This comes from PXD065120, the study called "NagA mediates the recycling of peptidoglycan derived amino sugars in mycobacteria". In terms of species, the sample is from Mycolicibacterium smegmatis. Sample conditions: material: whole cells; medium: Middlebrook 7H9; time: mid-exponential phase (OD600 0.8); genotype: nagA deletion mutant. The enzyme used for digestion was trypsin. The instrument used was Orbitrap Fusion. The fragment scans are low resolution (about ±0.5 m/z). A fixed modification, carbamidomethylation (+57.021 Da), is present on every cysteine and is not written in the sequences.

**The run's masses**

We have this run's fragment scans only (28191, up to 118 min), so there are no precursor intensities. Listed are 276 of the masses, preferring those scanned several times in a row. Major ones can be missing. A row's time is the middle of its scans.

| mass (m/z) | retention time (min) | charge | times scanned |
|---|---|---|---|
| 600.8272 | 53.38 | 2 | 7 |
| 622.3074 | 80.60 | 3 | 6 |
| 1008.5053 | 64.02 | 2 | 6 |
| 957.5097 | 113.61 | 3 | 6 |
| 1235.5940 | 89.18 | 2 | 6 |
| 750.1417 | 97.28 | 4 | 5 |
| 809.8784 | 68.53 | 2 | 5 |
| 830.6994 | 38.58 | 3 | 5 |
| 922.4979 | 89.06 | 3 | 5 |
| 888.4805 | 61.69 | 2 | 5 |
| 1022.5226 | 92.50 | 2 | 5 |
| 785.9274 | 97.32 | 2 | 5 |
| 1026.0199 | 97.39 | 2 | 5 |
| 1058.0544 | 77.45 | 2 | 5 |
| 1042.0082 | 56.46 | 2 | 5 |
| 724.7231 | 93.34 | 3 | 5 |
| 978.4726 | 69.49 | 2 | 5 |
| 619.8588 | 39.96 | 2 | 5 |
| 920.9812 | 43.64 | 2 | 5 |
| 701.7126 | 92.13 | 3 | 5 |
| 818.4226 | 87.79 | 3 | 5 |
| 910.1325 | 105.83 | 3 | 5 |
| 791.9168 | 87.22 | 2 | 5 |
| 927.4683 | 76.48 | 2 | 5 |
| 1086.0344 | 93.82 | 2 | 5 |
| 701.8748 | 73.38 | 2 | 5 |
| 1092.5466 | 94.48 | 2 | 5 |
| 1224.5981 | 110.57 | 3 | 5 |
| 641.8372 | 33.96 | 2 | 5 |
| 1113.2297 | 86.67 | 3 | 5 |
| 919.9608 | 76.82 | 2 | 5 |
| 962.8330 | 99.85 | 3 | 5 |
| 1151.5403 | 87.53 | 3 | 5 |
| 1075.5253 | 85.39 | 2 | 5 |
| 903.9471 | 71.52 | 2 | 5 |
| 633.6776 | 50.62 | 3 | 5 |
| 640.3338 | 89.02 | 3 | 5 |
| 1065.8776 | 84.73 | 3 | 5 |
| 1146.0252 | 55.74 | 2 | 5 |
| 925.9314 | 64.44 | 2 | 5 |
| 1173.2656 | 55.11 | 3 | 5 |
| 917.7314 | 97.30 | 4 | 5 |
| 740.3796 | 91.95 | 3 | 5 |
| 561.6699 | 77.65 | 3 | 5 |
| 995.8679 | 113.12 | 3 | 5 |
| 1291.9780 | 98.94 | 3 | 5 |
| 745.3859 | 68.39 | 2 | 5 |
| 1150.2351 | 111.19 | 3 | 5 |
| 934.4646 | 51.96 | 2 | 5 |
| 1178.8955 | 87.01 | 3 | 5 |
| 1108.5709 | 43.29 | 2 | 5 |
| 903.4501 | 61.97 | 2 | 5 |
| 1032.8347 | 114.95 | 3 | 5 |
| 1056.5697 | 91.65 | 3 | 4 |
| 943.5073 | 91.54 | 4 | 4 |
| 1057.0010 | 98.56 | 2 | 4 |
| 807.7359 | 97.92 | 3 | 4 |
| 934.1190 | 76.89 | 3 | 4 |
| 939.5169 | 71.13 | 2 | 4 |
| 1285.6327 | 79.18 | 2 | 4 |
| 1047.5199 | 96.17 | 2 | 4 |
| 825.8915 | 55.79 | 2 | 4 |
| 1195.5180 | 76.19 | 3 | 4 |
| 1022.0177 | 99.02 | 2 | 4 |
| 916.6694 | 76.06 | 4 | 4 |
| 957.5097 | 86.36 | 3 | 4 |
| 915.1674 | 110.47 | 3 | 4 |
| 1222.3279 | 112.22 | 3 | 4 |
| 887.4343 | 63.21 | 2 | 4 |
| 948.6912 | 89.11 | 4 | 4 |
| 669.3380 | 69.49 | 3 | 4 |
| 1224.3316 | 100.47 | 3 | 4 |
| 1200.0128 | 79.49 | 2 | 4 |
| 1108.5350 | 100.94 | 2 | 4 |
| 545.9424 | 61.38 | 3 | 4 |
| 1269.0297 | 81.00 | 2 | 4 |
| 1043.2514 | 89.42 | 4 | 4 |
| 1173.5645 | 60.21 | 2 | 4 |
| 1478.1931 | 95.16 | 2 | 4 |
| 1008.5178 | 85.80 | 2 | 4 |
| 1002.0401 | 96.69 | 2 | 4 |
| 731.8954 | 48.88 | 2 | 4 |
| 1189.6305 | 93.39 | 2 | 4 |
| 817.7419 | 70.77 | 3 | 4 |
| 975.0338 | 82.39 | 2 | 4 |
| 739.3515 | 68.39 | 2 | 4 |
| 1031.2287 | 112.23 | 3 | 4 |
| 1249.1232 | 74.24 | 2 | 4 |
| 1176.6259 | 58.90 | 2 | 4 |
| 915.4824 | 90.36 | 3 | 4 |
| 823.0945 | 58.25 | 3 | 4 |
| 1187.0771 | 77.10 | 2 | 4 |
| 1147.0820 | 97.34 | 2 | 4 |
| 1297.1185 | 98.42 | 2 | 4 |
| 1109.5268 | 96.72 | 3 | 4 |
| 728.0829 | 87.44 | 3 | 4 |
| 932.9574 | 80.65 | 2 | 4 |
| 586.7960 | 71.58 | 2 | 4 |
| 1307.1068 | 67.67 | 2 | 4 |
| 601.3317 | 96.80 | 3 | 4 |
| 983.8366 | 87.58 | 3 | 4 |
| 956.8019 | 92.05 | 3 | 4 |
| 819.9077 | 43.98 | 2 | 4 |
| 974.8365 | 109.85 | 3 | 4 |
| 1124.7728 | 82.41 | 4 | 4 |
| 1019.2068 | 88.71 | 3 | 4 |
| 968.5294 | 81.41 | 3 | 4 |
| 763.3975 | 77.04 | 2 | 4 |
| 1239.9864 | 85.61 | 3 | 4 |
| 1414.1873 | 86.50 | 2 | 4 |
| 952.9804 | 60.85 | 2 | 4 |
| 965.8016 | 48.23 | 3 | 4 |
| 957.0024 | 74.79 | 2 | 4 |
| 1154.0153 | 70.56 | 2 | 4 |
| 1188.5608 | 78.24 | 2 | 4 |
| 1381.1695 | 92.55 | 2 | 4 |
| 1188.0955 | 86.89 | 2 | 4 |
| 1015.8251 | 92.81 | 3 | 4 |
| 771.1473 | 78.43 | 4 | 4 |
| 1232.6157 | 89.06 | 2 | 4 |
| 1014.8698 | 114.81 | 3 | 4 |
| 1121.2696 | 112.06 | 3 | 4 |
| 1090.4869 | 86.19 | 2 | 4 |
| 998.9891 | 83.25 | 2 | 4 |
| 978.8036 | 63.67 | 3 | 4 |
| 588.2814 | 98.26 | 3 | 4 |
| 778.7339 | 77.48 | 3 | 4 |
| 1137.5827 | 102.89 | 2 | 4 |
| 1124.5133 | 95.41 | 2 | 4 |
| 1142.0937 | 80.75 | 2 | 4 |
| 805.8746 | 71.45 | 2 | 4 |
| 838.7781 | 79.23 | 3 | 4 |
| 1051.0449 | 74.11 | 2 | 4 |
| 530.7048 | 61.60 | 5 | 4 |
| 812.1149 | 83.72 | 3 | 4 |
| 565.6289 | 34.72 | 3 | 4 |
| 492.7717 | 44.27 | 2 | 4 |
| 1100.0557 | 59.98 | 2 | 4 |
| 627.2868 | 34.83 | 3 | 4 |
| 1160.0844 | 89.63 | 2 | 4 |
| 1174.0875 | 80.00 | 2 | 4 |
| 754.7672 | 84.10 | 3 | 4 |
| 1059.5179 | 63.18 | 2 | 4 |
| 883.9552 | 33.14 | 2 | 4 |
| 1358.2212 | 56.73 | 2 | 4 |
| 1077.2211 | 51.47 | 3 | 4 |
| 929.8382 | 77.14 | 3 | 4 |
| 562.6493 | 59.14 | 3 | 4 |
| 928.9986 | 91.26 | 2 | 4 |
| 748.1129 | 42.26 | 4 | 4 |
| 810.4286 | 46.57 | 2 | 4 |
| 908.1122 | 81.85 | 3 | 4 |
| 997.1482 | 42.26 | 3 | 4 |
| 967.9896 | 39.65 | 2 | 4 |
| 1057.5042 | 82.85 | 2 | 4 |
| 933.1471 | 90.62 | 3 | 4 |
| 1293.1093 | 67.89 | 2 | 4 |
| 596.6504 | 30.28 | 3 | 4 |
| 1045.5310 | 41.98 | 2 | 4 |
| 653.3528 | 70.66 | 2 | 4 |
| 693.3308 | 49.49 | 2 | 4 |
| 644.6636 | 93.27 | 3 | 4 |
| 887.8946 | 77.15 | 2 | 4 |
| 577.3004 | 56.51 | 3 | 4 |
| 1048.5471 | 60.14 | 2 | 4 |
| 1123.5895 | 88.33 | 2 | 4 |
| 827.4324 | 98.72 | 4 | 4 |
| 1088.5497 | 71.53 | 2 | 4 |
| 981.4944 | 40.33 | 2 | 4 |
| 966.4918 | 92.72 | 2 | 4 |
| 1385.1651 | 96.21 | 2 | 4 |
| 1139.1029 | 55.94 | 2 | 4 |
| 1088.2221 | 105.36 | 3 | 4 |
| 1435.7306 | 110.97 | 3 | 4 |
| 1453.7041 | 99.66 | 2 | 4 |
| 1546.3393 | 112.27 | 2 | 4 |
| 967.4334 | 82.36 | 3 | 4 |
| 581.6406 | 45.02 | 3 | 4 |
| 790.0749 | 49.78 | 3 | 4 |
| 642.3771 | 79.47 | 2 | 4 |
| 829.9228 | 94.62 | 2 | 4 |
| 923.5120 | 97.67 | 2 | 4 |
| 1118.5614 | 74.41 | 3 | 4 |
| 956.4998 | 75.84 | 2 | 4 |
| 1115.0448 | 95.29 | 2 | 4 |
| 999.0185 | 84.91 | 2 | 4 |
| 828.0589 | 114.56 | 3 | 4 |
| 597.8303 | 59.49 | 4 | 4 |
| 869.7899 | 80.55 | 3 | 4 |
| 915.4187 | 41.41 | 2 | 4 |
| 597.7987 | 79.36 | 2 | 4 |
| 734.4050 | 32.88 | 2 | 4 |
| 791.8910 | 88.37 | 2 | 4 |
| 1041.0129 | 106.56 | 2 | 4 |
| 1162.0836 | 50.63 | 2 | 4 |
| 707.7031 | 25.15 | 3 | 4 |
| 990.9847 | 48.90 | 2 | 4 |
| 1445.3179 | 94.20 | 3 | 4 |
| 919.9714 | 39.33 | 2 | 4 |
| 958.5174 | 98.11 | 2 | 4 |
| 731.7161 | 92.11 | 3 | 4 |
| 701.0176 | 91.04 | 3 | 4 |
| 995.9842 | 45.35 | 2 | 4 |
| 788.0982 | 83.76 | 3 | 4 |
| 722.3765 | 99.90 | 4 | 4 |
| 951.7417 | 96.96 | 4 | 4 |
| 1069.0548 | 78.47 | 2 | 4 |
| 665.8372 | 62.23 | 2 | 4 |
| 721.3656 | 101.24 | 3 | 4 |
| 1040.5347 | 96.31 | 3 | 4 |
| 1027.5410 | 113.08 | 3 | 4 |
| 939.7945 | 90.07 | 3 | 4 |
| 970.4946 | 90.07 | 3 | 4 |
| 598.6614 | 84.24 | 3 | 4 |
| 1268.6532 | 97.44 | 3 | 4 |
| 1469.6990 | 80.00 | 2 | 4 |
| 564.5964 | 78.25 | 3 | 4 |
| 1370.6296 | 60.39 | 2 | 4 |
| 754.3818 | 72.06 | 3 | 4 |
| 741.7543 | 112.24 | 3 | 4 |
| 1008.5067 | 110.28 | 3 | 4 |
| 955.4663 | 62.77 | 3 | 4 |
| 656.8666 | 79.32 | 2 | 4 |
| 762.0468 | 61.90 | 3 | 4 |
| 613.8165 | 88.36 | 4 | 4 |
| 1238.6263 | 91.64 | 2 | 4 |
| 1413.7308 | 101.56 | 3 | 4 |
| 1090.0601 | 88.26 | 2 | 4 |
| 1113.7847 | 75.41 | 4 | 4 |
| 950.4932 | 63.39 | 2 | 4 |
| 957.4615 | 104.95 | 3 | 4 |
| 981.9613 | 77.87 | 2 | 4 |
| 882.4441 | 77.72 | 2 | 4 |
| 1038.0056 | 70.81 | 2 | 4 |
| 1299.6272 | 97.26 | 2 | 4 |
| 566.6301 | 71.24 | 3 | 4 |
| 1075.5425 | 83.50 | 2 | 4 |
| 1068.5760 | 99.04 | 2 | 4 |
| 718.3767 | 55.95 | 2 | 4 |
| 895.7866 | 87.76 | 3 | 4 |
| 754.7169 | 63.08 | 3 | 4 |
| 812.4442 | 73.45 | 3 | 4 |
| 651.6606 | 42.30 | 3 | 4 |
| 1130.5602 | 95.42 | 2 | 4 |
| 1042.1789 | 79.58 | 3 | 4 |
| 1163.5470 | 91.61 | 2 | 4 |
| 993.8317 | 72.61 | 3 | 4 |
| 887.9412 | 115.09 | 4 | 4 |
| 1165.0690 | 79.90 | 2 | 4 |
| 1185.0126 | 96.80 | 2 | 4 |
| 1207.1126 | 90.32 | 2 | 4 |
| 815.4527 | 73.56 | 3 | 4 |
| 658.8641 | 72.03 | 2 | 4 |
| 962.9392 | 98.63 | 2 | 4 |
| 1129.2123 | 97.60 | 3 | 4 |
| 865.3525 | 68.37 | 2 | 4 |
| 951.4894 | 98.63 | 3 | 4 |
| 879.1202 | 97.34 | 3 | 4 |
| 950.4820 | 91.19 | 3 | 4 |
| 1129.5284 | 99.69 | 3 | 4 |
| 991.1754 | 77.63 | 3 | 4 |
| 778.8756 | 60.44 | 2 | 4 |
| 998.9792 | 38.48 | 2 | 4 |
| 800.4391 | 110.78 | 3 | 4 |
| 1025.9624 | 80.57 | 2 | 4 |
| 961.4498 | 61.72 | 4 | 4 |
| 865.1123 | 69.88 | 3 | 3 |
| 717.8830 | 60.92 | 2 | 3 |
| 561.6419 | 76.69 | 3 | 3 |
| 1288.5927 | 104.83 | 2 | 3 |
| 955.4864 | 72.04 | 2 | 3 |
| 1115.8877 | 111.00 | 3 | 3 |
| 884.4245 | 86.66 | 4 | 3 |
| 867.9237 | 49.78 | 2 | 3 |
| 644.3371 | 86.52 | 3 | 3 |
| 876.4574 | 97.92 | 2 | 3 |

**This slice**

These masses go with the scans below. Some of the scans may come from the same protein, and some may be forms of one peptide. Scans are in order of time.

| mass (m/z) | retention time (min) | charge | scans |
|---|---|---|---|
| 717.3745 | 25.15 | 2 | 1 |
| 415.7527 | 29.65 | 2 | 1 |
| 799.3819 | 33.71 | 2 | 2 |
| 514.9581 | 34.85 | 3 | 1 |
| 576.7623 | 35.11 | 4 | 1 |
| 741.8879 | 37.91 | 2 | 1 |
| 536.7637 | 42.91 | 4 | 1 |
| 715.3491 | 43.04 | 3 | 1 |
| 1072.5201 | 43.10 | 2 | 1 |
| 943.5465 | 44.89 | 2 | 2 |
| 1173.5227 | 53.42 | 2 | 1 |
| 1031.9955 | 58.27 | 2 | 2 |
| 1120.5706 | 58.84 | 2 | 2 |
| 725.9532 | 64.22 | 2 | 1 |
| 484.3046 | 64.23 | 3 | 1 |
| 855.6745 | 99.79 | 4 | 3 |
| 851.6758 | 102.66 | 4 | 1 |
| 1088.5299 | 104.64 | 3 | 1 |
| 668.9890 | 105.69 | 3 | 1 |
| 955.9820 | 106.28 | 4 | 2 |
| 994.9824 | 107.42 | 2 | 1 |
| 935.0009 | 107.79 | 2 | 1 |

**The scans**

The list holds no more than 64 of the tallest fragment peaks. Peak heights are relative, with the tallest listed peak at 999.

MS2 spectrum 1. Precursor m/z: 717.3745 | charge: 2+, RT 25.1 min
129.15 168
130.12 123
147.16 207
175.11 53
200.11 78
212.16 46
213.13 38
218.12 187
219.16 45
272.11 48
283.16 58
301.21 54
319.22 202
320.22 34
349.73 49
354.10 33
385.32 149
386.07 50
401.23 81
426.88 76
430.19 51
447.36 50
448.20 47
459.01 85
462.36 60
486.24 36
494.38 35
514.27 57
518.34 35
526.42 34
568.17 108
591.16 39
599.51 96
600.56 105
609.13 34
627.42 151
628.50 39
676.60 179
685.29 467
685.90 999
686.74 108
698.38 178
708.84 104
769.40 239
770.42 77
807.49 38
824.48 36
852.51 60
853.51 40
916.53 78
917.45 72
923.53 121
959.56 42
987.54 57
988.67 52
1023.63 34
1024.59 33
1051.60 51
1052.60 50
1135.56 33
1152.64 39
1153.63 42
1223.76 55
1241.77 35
Ranked matches:
  RDEIIAAM[Oxidation]AQTAK (very strong)
Source protein: Fatty acid synthase (MSMEI_4637, I7GCU8)
Marked peaks:
- 769.40: b7
- 147.16: y1
- 319.22: y3
- 218.12: y2
- 698.38: b6
- 129.15: a1 or y1-H2O
- 627.42: b5
- 385.32: b7++
- 599.51: a5
- 459.01: b8++
- 401.23: b3
- 916.53: b8
- 200.11: y2-H2O
- 770.42: b7 isotope
- 514.27: b4
- 987.54: b9
- 301.21: y3-H2O
- 430.19: y4-NH3
- 447.36: y4
- 272.11: b2
- 959.56: a9
- 628.50: b5 isotope
- 807.49: y8
- 486.24: a4
- 518.34: y5

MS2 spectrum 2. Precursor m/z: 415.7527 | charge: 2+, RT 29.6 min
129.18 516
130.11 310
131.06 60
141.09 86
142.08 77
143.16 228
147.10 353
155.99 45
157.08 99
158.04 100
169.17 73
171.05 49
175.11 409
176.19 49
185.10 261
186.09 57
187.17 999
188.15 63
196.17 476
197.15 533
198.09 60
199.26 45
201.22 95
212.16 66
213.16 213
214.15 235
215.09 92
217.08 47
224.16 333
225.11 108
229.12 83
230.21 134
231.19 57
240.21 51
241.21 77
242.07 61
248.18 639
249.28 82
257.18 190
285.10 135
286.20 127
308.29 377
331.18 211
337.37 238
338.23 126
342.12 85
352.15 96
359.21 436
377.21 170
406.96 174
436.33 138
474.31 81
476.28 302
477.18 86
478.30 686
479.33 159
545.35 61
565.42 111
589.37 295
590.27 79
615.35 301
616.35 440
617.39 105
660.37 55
Ranked matches:
  QLLVETK (very strong)
Source protein: Fatty acid synthase (MSMEI_4637, I7GCU8)
Marked peaks:
- 248.18: y2
- 129.18: y1-H2O
- 147.10: y1
- 224.16: b2-H2O
- 476.28: y4
- 589.37: y5
- 214.15: a2
- 406.96: prec-H2O++
- 377.21: y3
- 436.33: b4-H2O
- 230.21: y2-H2O
- 565.42: b5-H2O
- 477.18: y4 isotope
- 590.27: y5 isotope

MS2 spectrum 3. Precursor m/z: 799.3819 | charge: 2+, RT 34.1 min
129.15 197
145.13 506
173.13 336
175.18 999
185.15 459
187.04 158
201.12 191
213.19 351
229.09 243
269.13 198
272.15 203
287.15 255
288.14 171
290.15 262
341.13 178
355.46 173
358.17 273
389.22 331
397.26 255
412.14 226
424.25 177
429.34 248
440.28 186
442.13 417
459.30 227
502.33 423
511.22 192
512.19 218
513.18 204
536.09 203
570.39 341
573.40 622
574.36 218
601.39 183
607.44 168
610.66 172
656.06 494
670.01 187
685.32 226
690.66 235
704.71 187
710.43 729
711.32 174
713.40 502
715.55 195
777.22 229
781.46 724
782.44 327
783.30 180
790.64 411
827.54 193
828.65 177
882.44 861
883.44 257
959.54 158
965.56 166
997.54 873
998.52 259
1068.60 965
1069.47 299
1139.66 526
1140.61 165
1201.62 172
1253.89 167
Ranked matches:
  TADGNAADTAHALVDR (very strong)
Source protein: Fatty acid synthase (MSMEI_4637, I7GCU8)
Marked peaks:
- 175.18: y1
- 1068.60: y10
- 997.54: y9
- 882.44: y8
- 710.43: y6
- 781.46: y7
- 573.40: y5
- 1139.66: y11
- 145.13: a2
- 713.40: y14++
- 656.06: y13++
- 502.33: y4
- 442.13: b5-NH3 or y8++
- 790.64: prec-H2O++
- 570.39: y11++
- 173.13: b2
- 389.22: y3
- 782.44: y7 isotope
- 1069.47: y10 isotope
- 290.15: y2
- 998.52: y9 isotope
- 883.44: y8 isotope
- 459.30: b5
- 512.19: b6-H2O
- 574.36: y5 isotope
- 272.15: y2-H2O
- 601.39: b7
- 711.32: y6 isotope
- 288.14: b3
- 1140.61: y11 isotope

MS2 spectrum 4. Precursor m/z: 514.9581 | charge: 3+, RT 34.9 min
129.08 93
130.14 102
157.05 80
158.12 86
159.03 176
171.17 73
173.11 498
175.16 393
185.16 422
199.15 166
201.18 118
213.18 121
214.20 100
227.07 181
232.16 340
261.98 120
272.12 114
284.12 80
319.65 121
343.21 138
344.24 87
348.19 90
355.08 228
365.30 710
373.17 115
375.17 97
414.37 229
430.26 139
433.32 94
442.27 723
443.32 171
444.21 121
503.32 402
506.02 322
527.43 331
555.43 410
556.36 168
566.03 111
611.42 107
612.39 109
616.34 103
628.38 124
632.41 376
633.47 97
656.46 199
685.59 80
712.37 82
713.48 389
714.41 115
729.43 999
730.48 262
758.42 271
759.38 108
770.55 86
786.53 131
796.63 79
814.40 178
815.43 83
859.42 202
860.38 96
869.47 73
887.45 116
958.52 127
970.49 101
Ranked matches:
  RSVVITGTPEQLSR (very strong)
Source protein: Fatty acid synthase (MSMEI_4637, I7GCU8)
Marked peaks:
- 729.43: y6
- 442.27: b4
- 365.30: y6++
- 555.43: b5
- 503.32: y4
- 175.16: y1
- 713.48: b7
- 632.41: y5
- 527.43: a5
- 730.48: y6 isotope
- 414.37: a4
- 656.46: b6
- 443.32: b4 isotope
- 556.36: b5 isotope
- 343.21: b3
- 887.45: y8
- 714.41: b7 isotope
- 375.17: y3
- 633.47: y5 isotope
- 129.08: a1
- 158.12: y1-NH3
- 712.37: y6-NH3
- 796.63: b8-H2O
- 869.47: y8-H2O

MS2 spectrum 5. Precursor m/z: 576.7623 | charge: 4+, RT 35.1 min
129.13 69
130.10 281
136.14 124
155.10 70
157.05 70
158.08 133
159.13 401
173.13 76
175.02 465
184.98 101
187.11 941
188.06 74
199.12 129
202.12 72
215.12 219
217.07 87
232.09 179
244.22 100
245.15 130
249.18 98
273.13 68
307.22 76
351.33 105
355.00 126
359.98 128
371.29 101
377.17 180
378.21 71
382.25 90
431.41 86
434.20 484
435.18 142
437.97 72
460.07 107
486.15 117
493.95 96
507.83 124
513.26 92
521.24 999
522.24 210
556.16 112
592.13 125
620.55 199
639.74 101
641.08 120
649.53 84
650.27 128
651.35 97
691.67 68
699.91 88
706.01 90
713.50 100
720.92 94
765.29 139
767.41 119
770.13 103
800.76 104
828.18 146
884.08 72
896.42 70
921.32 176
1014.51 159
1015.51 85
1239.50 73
Ranked matches:
  TIYEHDRVPAGWNDESGSDR (very strong)
Source protein: Fatty acid synthase (MSMEI_4637, I7GCU8)
Marked peaks:
- 521.24: y5
- 187.11: a2
- 434.20: y4
- 175.02: y1
- 159.13: W immonium
- 215.12: b2
- 522.24: y5 isotope
- 620.55: b11++
- 377.17: y3
- 1014.51: b8
- 828.18: b14++
- 435.18: y4 isotope
- 765.29: y7
- 158.08: y1-NH3
- 650.27: y6
- 592.13: b10++
- 136.14: Y immonium
- 507.83: b8++
- 713.50: b12++
- 1015.51: b8 isotope
- 1239.50: b11
- 378.21: b3
- 157.05: y1-H2O
- 273.13: y2-NH3

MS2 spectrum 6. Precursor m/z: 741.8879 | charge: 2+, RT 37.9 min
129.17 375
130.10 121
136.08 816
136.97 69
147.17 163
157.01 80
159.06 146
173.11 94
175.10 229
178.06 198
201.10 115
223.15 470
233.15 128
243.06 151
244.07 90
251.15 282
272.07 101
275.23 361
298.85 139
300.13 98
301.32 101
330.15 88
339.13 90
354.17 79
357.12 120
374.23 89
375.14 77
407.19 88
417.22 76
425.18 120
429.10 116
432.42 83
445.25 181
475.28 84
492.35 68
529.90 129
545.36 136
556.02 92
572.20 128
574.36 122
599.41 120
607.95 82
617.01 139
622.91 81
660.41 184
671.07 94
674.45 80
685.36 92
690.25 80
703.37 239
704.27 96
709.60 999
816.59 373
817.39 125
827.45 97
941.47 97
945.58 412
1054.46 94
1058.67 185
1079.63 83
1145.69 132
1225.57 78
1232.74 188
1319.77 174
Ranked matches:
  YSSSLELEEAVKK (very strong)
Source protein: Alanine dehydrogenase (ald, A0QVQ8)
Marked peaks:
- 223.15: a2
- 945.58: y8
- 129.17: y1-H2O
- 816.59: y7
- 275.23: y2
- 251.15: b2
- 703.37: y6
- 1232.74: y11
- 1058.67: y9
- 445.25: y4
- 1319.77: y12
- 147.17: y1
- 617.01: y11++
- 1145.69: y10
- 529.90: y9++
- 233.15: b2-H2O
- 574.36: y5
- 425.18: b4
- 704.27: y6 isotope
- 374.23: y3
- 407.19: b4-H2O

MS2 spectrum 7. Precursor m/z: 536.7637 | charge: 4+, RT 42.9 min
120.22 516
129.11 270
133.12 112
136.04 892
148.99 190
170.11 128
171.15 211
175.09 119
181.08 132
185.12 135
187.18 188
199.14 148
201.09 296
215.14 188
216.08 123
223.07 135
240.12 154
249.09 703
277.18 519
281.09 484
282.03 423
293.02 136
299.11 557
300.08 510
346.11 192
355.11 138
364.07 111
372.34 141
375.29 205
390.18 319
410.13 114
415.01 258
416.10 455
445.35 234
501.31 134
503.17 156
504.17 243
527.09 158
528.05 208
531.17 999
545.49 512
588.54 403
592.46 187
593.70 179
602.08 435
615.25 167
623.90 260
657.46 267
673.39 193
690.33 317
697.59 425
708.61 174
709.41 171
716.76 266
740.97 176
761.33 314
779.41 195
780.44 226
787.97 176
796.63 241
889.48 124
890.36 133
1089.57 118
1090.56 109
Ranked matches:
  FELYCTQIAEKEEAERK (very strong)
Source protein: Fatty acid synthase (MSMEI_4637, I7GCU8)
Marked peaks:
- 136.04: Y immonium
- 249.09: a2
- 277.18: b2
- 120.22: F immonium
- 545.49: y9++
- 602.08: y10++
- 390.18: b3
- 761.33: y6
- 129.11: y1-H2O
- 716.76: y12++
- 796.63: y13++
- 445.35: y7++
- 615.25: y5-NH3
- 503.17: y4
- 889.48: y7
- 1089.57: y9
- 364.07: y9+++

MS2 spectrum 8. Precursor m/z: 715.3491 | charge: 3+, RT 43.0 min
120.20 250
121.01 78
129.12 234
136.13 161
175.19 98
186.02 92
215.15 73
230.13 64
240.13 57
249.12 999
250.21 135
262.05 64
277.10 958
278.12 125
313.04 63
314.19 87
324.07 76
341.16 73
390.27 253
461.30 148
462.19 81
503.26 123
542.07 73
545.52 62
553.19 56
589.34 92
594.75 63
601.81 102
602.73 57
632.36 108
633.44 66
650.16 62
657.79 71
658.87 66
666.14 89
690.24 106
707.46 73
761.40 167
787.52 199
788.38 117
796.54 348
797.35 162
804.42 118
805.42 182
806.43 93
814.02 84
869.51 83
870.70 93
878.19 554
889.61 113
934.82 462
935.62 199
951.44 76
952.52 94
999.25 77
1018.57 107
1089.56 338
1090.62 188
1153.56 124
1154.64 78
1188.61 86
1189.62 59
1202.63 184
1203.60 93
The same neutral mass as scan 7, at another charge and at about the same time. The peaks in common include that scan's b3, y4, y6, y7, y9, y9++, y10++ and y13++.
Ranked matches:
  FELYCTQIAEKEEAERK (very strong)
Source protein: Fatty acid synthase (MSMEI_4637, I7GCU8)
Marked peaks:
- 249.12: a2
- 277.10: b2
- 878.19: y14++
- 934.82: y15++
- 796.54: y13++
- 1089.56: y9
- 390.27: b3
- 129.12: y1-H2O
- 787.52: y13-H2O++
- 1090.62: y9 isotope
- 1202.63: y10
- 761.40: y6
- 136.13: Y immonium
- 503.26: y4
- 889.61: y7
- 632.36: y5
- 1018.57: y8
- 601.81: y10++
- 1203.60: y10 isotope
- 666.14: y11++
- 707.46: y12-H2O++
- 545.52: y9++
- 553.19: b4

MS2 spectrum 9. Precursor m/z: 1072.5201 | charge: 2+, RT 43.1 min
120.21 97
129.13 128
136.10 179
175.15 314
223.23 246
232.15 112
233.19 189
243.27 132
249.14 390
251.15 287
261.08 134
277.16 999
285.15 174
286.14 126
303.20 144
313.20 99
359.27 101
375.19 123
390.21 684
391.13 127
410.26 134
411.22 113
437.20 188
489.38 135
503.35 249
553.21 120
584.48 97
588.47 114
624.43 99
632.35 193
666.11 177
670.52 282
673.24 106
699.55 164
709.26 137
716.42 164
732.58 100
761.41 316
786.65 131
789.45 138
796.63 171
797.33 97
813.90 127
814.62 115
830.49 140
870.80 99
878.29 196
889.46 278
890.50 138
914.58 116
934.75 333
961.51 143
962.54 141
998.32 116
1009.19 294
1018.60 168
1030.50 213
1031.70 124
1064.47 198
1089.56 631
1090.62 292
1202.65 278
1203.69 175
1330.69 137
The same neutral mass as scan 7, in a different charge state and at about the same time. Recurring here: that scan's b2, b3, y4, y6, y7, y9, y12++ and y13++.
Ranked matches:
  FELYCTQIAEKEEAERK (very strong)
Source protein: Fatty acid synthase (MSMEI_4637, I7GCU8)
Marked peaks:
- 277.16: b2
- 390.21: b3
- 1089.56: y9
- 249.14: a2
- 934.75: y15++
- 761.41: y6
- 1090.62: y9 isotope
- 1202.65: y10
- 889.46: y7
- 503.35: y4
- 632.35: y5
- 136.10: Y immonium
- 666.11: y11++
- 1203.69: y10 isotope
- 285.15: y2-H2O
- 796.63: y13++
- 1018.60: y8
- 716.42: y12++
- 303.20: y2
- 890.50: y7 isotope
- 1330.69: y11
- 129.13: y1-H2O
- 391.13: b3 isotope
- 553.21: b4

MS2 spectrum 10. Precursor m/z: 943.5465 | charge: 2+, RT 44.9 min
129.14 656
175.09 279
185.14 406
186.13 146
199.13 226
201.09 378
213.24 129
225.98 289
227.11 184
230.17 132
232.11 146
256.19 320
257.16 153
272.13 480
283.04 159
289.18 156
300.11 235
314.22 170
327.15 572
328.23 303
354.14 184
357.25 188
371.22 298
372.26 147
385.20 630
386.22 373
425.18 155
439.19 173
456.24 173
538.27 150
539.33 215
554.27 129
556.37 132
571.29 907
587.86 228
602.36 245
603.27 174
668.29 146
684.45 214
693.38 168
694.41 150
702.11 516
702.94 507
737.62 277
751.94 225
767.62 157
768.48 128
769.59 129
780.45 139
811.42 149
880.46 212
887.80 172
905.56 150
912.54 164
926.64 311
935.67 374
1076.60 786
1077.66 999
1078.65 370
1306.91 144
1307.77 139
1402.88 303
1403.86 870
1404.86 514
Ranked matches:
  IAAEVPTKPVIVHIEGGR (very strong)
Source protein: Fatty acid synthase (MSMEI_4637, I7GCU8)
Marked peaks:
- 1076.60: y10
- 385.20: b4
- 702.11: y13++
- 272.13: y3-NH3
- 185.14: b2
- 256.19: b3
- 1402.88: y13
- 175.09: y1
- 751.94: y14++
- 880.46: y8
- 357.25: a4
- 456.24: a5
- 289.18: y3
- 232.11: y2
- 668.29: y6

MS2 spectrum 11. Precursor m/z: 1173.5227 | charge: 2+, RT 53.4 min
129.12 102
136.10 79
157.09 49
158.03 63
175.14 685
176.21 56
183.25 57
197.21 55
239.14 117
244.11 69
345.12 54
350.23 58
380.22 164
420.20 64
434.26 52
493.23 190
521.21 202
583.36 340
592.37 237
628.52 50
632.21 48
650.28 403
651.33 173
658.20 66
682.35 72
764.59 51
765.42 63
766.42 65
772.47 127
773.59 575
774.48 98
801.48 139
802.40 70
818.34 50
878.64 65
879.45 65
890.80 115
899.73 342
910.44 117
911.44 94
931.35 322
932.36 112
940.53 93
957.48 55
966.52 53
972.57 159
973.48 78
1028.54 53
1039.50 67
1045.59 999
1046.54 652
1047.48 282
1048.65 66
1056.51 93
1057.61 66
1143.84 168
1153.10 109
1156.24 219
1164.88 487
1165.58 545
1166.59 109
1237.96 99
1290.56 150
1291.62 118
Against scan 5, this peptide measures about 42.01 Da heavier. Shared peaks include that scan's y1, y4, y5, y6 and y7. Moved by the same mass: that scan's b3 to 420.20, b8 to 1056.51.
Ranked matches:
  [Acetyl]-TIYEHDRVPAGWNDESGSDR (very strong)
Source protein: Fatty acid synthase (MSMEI_4637, I7GCU8)
Marked peaks:
- 1045.59: y18++
- 175.14: y1
- 773.59: y14++
- 1164.88: prec-H2O++
- 650.28: y6
- 899.73: y16++
- 521.21: y5
- 651.33: y6 isotope
- 1290.56: y12
- 801.48: b6
- 1291.62: y12 isotope
- 239.14: b2-H2O
- 940.53: b7-NH3
- 1056.51: b8
- 136.10: Y immonium
- 802.40: b6 isotope
- 1039.50: b8-NH3
- 1057.61: b8 isotope
- 420.20: b3
- 158.03: y1-NH3
- 765.42: y7
- 957.48: b7
- 1028.54: a8
- 434.26: y4
- 157.09: y1-H2O
- 632.21: y6-H2O

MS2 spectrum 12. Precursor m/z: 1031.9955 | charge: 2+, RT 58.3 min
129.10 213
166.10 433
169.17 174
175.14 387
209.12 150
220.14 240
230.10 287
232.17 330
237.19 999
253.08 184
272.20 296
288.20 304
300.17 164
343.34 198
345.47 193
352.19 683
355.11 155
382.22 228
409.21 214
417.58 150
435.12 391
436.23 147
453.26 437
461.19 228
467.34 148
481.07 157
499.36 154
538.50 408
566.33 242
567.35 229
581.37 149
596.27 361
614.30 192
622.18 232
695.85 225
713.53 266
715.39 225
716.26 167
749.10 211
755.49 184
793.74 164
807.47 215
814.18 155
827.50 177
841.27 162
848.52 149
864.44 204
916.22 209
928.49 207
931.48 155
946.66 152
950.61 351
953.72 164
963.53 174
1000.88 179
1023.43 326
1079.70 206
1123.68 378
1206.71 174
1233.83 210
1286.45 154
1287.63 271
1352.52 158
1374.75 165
Ranked matches:
  VHDTIFYCVANM[Oxidation]PGAVPR (very strong)
Source protein: Alanine dehydrogenase (ald, A0QVQ8)
Marked peaks:
- 237.19: b2
- 352.19: b3
- 453.26: b4
- 175.14: y1
- 596.27: y6
- 1023.43: prec-H2O++
- 272.20: y2
- 713.53: b6
- 566.33: b5
- 928.49: y9
- 1206.71: b10
- 499.36: y5
- 209.12: a2
- 848.52: a7

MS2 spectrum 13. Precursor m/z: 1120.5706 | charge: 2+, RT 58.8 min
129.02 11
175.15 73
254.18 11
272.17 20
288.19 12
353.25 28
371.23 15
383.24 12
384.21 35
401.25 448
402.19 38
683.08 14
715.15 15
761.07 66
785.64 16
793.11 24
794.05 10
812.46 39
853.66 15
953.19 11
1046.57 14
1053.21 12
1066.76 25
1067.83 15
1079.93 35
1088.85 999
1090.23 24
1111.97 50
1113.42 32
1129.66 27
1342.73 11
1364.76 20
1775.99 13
Ranked matches:
  GITVLGDRPPM[Oxidation]VSVTNADPER (strong)
Source protein: Fatty acid synthase (MSMEI_4637, I7GCU8)
Marked peaks:
- 401.25: y3
- 175.15: y1
- 812.46: b8
- 402.19: y3 isotope
- 384.21: y3-NH3
- 353.25: b4-H2O
- 793.11: y14++
- 272.17: b3
- 371.23: b4
- 383.24: y3-H2O
- 254.18: b3-H2O

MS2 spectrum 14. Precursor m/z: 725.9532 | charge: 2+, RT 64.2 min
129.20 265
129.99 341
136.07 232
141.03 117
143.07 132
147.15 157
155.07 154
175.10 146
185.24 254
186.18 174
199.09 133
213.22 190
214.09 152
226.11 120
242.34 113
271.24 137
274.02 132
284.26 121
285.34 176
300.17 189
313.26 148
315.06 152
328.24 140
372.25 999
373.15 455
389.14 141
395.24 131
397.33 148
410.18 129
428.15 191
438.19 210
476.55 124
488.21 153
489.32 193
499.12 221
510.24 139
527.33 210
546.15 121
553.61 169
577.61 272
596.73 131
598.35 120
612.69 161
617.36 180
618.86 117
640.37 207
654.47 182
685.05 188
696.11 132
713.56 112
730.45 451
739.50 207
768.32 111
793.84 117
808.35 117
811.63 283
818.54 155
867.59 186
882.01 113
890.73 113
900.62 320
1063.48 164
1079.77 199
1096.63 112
Ranked matches:
  KADLVIGAVLVPGAK (very strong)
Source protein: Alanine dehydrogenase (ald, A0QVQ8)
Marked peaks:
- 372.25: y4
- 811.63: y9
- 129.20: y1-H2O
- 527.33: b5
- 640.37: b6
- 1079.77: b11
- 428.15: b4
- 867.59: b9
- 147.15: y1
- 315.06: b3
- 510.24: b5-NH3
- 410.18: b4-H2O
- 768.32: b8

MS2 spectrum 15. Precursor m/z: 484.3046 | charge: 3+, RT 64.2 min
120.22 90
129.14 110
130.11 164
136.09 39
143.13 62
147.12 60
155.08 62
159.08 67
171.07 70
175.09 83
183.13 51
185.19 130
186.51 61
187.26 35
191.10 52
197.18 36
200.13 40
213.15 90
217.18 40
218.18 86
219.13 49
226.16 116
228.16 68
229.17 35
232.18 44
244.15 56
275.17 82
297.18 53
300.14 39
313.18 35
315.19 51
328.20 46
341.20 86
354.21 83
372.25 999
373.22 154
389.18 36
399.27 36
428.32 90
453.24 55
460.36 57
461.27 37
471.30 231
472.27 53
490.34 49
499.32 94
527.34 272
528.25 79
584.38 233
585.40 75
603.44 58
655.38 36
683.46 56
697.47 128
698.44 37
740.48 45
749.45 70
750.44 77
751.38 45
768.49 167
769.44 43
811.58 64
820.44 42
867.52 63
Same neutral mass as scan 14, at another charge and at about the same time. Recurring here: scan 14's b3, b4, b5, b8, b9, y1, y4 and y9.
Ranked matches:
  KADLVIGAVLVPGAK (very strong)
Source protein: Alanine dehydrogenase (ald, A0QVQ8)
Marked peaks:
- 372.25: y4
- 527.34: b5
- 584.38: y6
- 471.30: y5
- 768.49: b8
- 130.11: y1-NH3
- 373.22: y4 isotope
- 697.47: b7
- 129.14: y1-H2O
- 499.32: a5
- 428.32: b4
- 218.18: y2
- 354.21: y4-H2O
- 275.17: y3
- 528.25: b5 isotope
- 750.44: b8-H2O
- 585.40: y6 isotope
- 811.58: y9
- 867.52: b9
- 147.12: y1
- 683.46: y7
- 472.27: y5 isotope
- 297.18: b3-H2O
- 183.13: b2-NH3
- 315.19: b3
- 751.38: b8-H2O isotope
- 769.44: b8 isotope
- 698.44: b7 isotope

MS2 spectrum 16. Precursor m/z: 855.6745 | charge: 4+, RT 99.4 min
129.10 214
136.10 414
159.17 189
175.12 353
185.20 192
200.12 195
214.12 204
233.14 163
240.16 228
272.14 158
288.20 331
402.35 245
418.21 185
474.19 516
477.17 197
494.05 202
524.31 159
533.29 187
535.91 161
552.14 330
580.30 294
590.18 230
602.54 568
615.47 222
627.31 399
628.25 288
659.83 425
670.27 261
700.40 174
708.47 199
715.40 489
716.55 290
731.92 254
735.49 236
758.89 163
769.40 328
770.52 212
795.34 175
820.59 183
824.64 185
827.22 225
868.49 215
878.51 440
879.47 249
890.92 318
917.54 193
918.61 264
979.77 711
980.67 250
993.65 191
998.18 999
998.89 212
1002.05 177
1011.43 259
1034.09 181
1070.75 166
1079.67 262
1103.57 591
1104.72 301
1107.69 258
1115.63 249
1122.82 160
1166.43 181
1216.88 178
Relative to scan 1, the neutral mass is about 1985.93 Da heavier. Shared peaks include that scan's b2, b5 and b7.
Ranked matches:
  RDEIIAAM[Oxidation]AQTAKPYFGDVAEM[Oxidation]TYLQWLR (very strong)
Source protein: Fatty acid synthase (MSMEI_4637, I7GCU8)
Marked peaks:
- 998.18: b18++
- 474.19: y3
- 715.40: y5
- 878.51: y6
- 136.10: Y immonium
- 627.31: b5
- 175.12: y1
- 288.20: y2
- 769.40: b7
- 716.55: y5 isotope
- 1115.63: b10
- 879.47: y6 isotope
- 735.49: y18+++
- 129.10: a1
- 770.52: b7 isotope
- 708.47: b13++
- 159.17: W immonium
- 272.14: b2

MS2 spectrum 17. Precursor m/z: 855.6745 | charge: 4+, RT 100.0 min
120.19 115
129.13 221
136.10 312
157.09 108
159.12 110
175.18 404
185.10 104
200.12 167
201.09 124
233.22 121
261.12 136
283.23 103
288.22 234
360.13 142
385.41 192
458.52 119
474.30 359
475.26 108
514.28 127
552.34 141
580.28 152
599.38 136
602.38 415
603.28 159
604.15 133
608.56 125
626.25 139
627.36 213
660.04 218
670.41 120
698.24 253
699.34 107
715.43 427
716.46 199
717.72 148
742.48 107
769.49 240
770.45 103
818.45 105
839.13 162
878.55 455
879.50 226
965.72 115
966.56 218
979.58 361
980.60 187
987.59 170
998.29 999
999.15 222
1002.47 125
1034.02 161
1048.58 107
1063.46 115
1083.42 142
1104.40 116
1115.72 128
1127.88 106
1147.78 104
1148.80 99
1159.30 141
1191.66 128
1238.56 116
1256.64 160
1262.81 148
The same precursor as scan 16. Shared peaks include scan 16's b7, b10, b18++, y1, y2, y3, y5 and y6.
Ranked matches:
  RDEIIAAM[Oxidation]AQTAKPYFGDVAEM[Oxidation]TYLQWLR (very strong)
Source protein: Fatty acid synthase (MSMEI_4637, I7GCU8)
Marked peaks:
- 998.29: b18++
- 878.55: y6
- 715.43: y5
- 602.38: y4
- 175.18: y1
- 979.58: y7
- 474.30: y3
- 136.10: Y immonium
- 769.49: b7
- 288.22: y2
- 879.50: y6 isotope
- 129.13: a1
- 627.36: b5
- 716.46: y5 isotope
- 385.41: b7++
- 980.60: y7 isotope
- 987.59: b9
- 603.28: y4 isotope
- 1262.81: b23-H2O++
- 1083.42: b20++
- 599.38: a5
- 1115.72: b10
- 514.28: b4
- 670.41: a6
- 120.19: F immonium
- 159.12: W immonium
- 157.09: y1-H2O
- 475.26: y3 isotope
- 1147.78: b21++
- 770.45: b7 isotope

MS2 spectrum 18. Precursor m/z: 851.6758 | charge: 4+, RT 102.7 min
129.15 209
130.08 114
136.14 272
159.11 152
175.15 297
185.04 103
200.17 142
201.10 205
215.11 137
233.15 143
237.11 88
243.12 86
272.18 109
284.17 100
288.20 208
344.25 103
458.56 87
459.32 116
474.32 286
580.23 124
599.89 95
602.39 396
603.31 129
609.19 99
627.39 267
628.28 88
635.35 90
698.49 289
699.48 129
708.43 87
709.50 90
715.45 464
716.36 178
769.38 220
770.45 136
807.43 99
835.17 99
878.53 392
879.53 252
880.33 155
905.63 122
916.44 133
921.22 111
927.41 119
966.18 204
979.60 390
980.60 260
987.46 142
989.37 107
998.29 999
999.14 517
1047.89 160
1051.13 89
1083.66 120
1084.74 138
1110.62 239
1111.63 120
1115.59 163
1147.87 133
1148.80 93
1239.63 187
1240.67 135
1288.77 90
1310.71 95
Against scan 16, the neutral mass is about 15.99 Da lighter. Recurring here: that scan's b10, b13++, b18++, y1, y2, y3, y5 and y6.
Ranked matches:
  RDEIIAAM[Oxidation]AQTAKPYFGDVAEMTYLQWLR (very strong)
Source protein: Fatty acid synthase (MSMEI_4637, I7GCU8)
Marked peaks:
- 998.29: b18++
- 715.45: y5
- 602.39: y4
- 878.53: y6
- 979.60: y7
- 175.15: y1
- 698.49: b6
- 474.32: y3
- 136.14: Y immonium
- 627.39: b5
- 980.60: y7 isotope
- 879.53: y6 isotope
- 1110.62: y8
- 769.38: b7
- 129.15: a1
- 288.20: y2
- 201.10: b3++
- 1239.63: y9
- 716.36: y5 isotope
- 1115.59: b10
- 1047.89: b19++
- 159.11: W immonium
- 987.46: b9
- 770.45: b7 isotope
- 1240.67: y9 isotope
- 916.44: b8
- 1147.87: b21++
- 699.48: b6 isotope
- 603.31: y4 isotope
- 1111.63: y8 isotope
- 272.18: b2
- 1310.71: y10
- 628.28: b5 isotope
- 708.43: b13++

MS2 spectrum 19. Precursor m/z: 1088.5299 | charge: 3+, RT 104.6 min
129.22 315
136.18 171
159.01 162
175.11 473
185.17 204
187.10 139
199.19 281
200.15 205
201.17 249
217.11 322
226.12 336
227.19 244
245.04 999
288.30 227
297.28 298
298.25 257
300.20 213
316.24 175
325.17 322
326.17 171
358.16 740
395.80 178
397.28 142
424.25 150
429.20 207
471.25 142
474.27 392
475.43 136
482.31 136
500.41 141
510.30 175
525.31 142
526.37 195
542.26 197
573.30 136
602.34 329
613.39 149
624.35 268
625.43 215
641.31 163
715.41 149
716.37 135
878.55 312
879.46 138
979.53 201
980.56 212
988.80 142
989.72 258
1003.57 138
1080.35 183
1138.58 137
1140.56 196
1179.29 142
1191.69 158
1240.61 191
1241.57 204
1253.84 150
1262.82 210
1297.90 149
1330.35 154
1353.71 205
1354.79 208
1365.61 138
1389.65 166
Relative to scan 18, this peptide measures about 140.11 Da lighter. Recurring here: scan 18's y1, y2, y3, y4, y5, y6 and y7.
Ranked matches:
  DEIIAAM[Oxidation]AQTAKPYFGDVAEM[Oxidation]TYLQWLR (strong)
Source protein: Fatty acid synthase (MSMEI_4637, I7GCU8)
Marked peaks:
- 245.04: b2
- 358.16: b3
- 175.11: y1
- 474.27: y3
- 602.34: y4
- 217.11: a2
- 878.55: y6
- 288.30: y2
- 1241.57: b12-H2O
- 979.53: y7
- 542.26: b5
- 136.18: Y immonium
- 159.01: W immonium
- 613.39: b6
- 715.41: y5
- 471.25: b4
- 879.46: y6 isotope
- 475.43: y3 isotope

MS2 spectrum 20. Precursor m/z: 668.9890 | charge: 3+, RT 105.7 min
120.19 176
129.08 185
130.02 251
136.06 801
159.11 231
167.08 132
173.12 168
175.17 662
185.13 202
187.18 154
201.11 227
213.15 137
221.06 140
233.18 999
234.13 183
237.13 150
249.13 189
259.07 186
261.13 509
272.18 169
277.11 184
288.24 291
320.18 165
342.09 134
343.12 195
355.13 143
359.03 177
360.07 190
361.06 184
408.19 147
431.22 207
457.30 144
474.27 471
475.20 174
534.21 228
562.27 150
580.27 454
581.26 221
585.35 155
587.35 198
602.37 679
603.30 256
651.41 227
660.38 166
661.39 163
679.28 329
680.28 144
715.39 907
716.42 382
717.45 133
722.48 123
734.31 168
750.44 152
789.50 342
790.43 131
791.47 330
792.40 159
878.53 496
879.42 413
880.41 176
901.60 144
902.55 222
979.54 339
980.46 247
Against scan 19, this peptide measures about 1258.62 Da lighter. Recurring here: scan 19's y1, y2, y3, y4, y5, y6 and y7.
Ranked matches:
  PYFGDVAEM[Oxidation]TYLQWLR (very strong)
Source protein: Fatty acid synthase (MSMEI_4637, I7GCU8)
Marked peaks:
- 233.18: a2
- 715.39: y5
- 136.06: Y immonium
- 602.37: y4
- 175.17: y1
- 261.13: b2
- 878.53: y6
- 474.27: y3
- 580.27: b5
- 716.42: y5 isotope
- 979.54: y7
- 679.28: b6
- 288.24: y2
- 603.30: y4 isotope
- 980.46: y7 isotope
- 159.11: W immonium
- 581.26: b5 isotope
- 120.19: F immonium
- 475.20: y3 isotope
- 585.35: y4-NH3
- 750.44: b7
- 562.27: b5-H2O
- 408.19: b3
- 457.30: y3-NH3
- 680.28: b6 isotope

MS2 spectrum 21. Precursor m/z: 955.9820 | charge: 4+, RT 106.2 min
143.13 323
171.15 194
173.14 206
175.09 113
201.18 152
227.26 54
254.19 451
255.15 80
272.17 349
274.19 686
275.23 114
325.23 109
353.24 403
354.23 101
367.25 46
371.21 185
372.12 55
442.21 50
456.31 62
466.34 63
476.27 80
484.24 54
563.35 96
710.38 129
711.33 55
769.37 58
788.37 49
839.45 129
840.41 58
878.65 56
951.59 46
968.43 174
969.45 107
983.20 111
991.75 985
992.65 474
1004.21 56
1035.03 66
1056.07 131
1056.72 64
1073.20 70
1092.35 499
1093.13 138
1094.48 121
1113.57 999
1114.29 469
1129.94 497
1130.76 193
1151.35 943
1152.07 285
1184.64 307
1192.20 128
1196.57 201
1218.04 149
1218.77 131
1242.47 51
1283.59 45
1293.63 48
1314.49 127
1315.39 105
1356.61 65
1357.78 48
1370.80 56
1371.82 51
Relative to scan 13, this peptide measures about 1580.77 Da heavier. The peaks in common include that scan's b3, b4 and y1.
Ranked matches:
  GITVLGDRPPM[Oxidation]VSVTNADPERIYELLEEFSSDVR (very strong)
Source protein: Fatty acid synthase (MSMEI_4637, I7GCU8)
Marked peaks:
- 1113.57: y29+++
- 991.75: y16++
- 1151.35: y30+++
- 274.19: y2
- 254.19: b3-H2O
- 353.24: b4-H2O
- 272.17: b3
- 143.13: a2
- 171.15: b2
- 371.21: b4
- 968.43: y8
- 1056.07: y27+++
- 839.45: y7
- 710.38: y6
- 1192.20: y20++
- 1314.49: b24++
- 1094.48: y28+++
- 175.09: y1
- 969.45: y8 isotope
- 354.23: b4-H2O isotope
- 563.35: y5
- 476.27: y4
- 466.34: b5-H2O
- 456.31: a5
- 840.41: y7 isotope
- 878.65: y14++
- 1370.80: b25++
- 372.12: b4 isotope
- 711.33: y6 isotope
- 484.24: b5

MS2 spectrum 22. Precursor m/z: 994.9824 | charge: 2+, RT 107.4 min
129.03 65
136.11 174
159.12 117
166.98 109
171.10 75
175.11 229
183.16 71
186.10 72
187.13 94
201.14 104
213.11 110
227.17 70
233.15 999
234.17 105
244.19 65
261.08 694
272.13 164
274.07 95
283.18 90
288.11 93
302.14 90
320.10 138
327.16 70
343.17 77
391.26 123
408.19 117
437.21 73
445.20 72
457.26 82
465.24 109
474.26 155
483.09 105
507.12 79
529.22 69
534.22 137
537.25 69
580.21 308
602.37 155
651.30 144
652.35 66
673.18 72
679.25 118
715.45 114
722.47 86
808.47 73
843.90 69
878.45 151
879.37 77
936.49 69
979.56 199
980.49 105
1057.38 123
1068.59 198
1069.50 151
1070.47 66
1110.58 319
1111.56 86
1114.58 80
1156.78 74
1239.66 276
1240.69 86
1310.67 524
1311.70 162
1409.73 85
Relative to scan 20, the neutral mass is about 15.99 Da lighter. Shared peaks include scan 20's b6, y1, y2, y3, y4, y5, y6 and y7.
Ranked matches:
  PYFGDVAEMTYLQWLR (very strong)
Source protein: Fatty acid synthase (MSMEI_4637, I7GCU8)
Marked peaks:
- 233.15: a2
- 261.08: b2
- 1310.67: y10
- 1110.58: y8
- 580.21: b5
- 1239.66: y9
- 175.11: y1
- 979.56: y7
- 136.11: Y immonium
- 1311.70: y10 isotope
- 474.26: y3
- 602.37: y4
- 878.45: y6
- 651.30: a6
- 679.25: b6
- 159.12: W immonium
- 408.19: b3
- 715.45: y5
- 465.24: b4
- 980.49: y7 isotope
- 288.11: y2
- 1240.69: y9 isotope
- 1409.73: y11
- 457.26: y3-NH3
- 879.37: b8
- 437.21: a4
- 244.19: b2-NH3

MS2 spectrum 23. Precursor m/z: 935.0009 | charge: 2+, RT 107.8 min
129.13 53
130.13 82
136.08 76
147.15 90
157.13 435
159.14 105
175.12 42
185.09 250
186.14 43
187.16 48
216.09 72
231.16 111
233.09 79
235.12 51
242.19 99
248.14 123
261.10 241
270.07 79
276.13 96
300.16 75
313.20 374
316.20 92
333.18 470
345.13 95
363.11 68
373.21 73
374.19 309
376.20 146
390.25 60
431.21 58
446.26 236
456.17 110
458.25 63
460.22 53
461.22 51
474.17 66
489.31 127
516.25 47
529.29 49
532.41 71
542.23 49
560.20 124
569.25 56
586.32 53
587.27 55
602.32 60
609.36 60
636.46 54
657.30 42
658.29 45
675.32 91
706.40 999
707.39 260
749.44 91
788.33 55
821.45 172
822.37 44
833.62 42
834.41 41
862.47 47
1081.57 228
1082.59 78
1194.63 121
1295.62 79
Ranked matches:
  AIQFNTLFLDPYLWK (very strong)
Source protein: Fatty acid synthase (MSMEI_4637, I7GCU8)
Marked peaks:
- 706.40: y5
- 333.18: y2
- 157.13: a2
- 313.20: b3
- 707.39: y5 isotope
- 185.09: b2
- 446.26: y3
- 1081.57: y8
- 821.45: y6
- 1194.63: y9
- 159.14: W immonium
- 316.20: y2-NH3
- 675.32: b6
- 147.15: y1
- 130.13: y1-NH3
- 1295.62: y10
- 1082.59: y8 isotope
- 136.08: Y immonium
- 609.36: y4
- 788.33: b7
- 129.13: y1-H2O
- 460.22: b4
- 658.29: b6-NH3
- 822.37: y6 isotope
- 657.30: b6-H2O

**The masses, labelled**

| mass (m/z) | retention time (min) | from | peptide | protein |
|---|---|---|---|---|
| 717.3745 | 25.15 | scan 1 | RDEIIAAM[Oxidation]AQTAK | Fatty acid synthase (I7GCU8) |
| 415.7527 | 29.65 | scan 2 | QLLVETK | Fatty acid synthase (I7GCU8) |
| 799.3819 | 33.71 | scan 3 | TADGNAADTAHALVDR | Fatty acid synthase (I7GCU8) |
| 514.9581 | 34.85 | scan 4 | RSVVITGTPEQLSR | Fatty acid synthase (I7GCU8) |
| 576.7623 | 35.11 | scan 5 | TIYEHDRVPAGWNDESGSDR | Fatty acid synthase (I7GCU8) |
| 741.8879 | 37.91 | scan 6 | YSSSLELEEAVKK | ald |
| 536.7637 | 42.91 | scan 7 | FELYCTQIAEKEEAERK | Fatty acid synthase (I7GCU8) |
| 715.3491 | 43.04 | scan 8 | FELYCTQIAEKEEAERK | Fatty acid synthase (I7GCU8) |
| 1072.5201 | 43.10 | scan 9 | FELYCTQIAEKEEAERK | Fatty acid synthase (I7GCU8) |
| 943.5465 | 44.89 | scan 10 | IAAEVPTKPVIVHIEGGR | Fatty acid synthase (I7GCU8) |
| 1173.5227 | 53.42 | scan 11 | [Acetyl]-TIYEHDRVPAGWNDESGSDR | Fatty acid synthase (I7GCU8) |
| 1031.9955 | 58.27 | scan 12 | VHDTIFYCVANM[Oxidation]PGAVPR | ald |
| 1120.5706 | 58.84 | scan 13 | GITVLGDRPPM[Oxidation]VSVTNADPER | Fatty acid synthase (I7GCU8) |
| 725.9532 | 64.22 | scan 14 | KADLVIGAVLVPGAK | ald |
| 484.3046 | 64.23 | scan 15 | KADLVIGAVLVPGAK | ald |
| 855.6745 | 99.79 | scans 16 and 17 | RDEIIAAM[Oxidation]AQTAKPYFGDVAEM[Oxidation]TYLQWLR | Fatty acid synthase (I7GCU8) |
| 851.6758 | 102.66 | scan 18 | RDEIIAAM[Oxidation]AQTAKPYFGDVAEMTYLQWLR | Fatty acid synthase (I7GCU8) |
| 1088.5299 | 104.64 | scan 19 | DEIIAAM[Oxidation]AQTAKPYFGDVAEM[Oxidation]TYLQWLR | Fatty acid synthase (I7GCU8) |
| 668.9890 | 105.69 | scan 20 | PYFGDVAEM[Oxidation]TYLQWLR | Fatty acid synthase (I7GCU8) |
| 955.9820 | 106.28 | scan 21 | GITVLGDRPPM[Oxidation]VSVTNADPERIYELLEEFSSDVR | Fatty acid synthase (I7GCU8) |
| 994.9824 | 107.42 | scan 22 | PYFGDVAEMTYLQWLR | Fatty acid synthase (I7GCU8) |
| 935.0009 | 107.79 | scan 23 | AIQFNTLFLDPYLWK | Fatty acid synthase (I7GCU8) |

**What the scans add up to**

- Scans 1, 2, 3, 4, 5, 7, 8, 9, 10, 11, 13, 16, 17, 18, 19, 20, 21, 22 and 23: 13 peptides of Fatty acid synthase (MSMEI_4637, I7GCU8). These scans cover residues 2-37, 197-230, 244-274, 484-498, 563-580, 663-669 and 723-751 of its 3089 residues.
- Scans 6, 12, 14 and 15: 3 peptides of Alanine dehydrogenase (ald, A0QVQ8). These scans cover residues 219-245 and 290-307 of its 371 residues.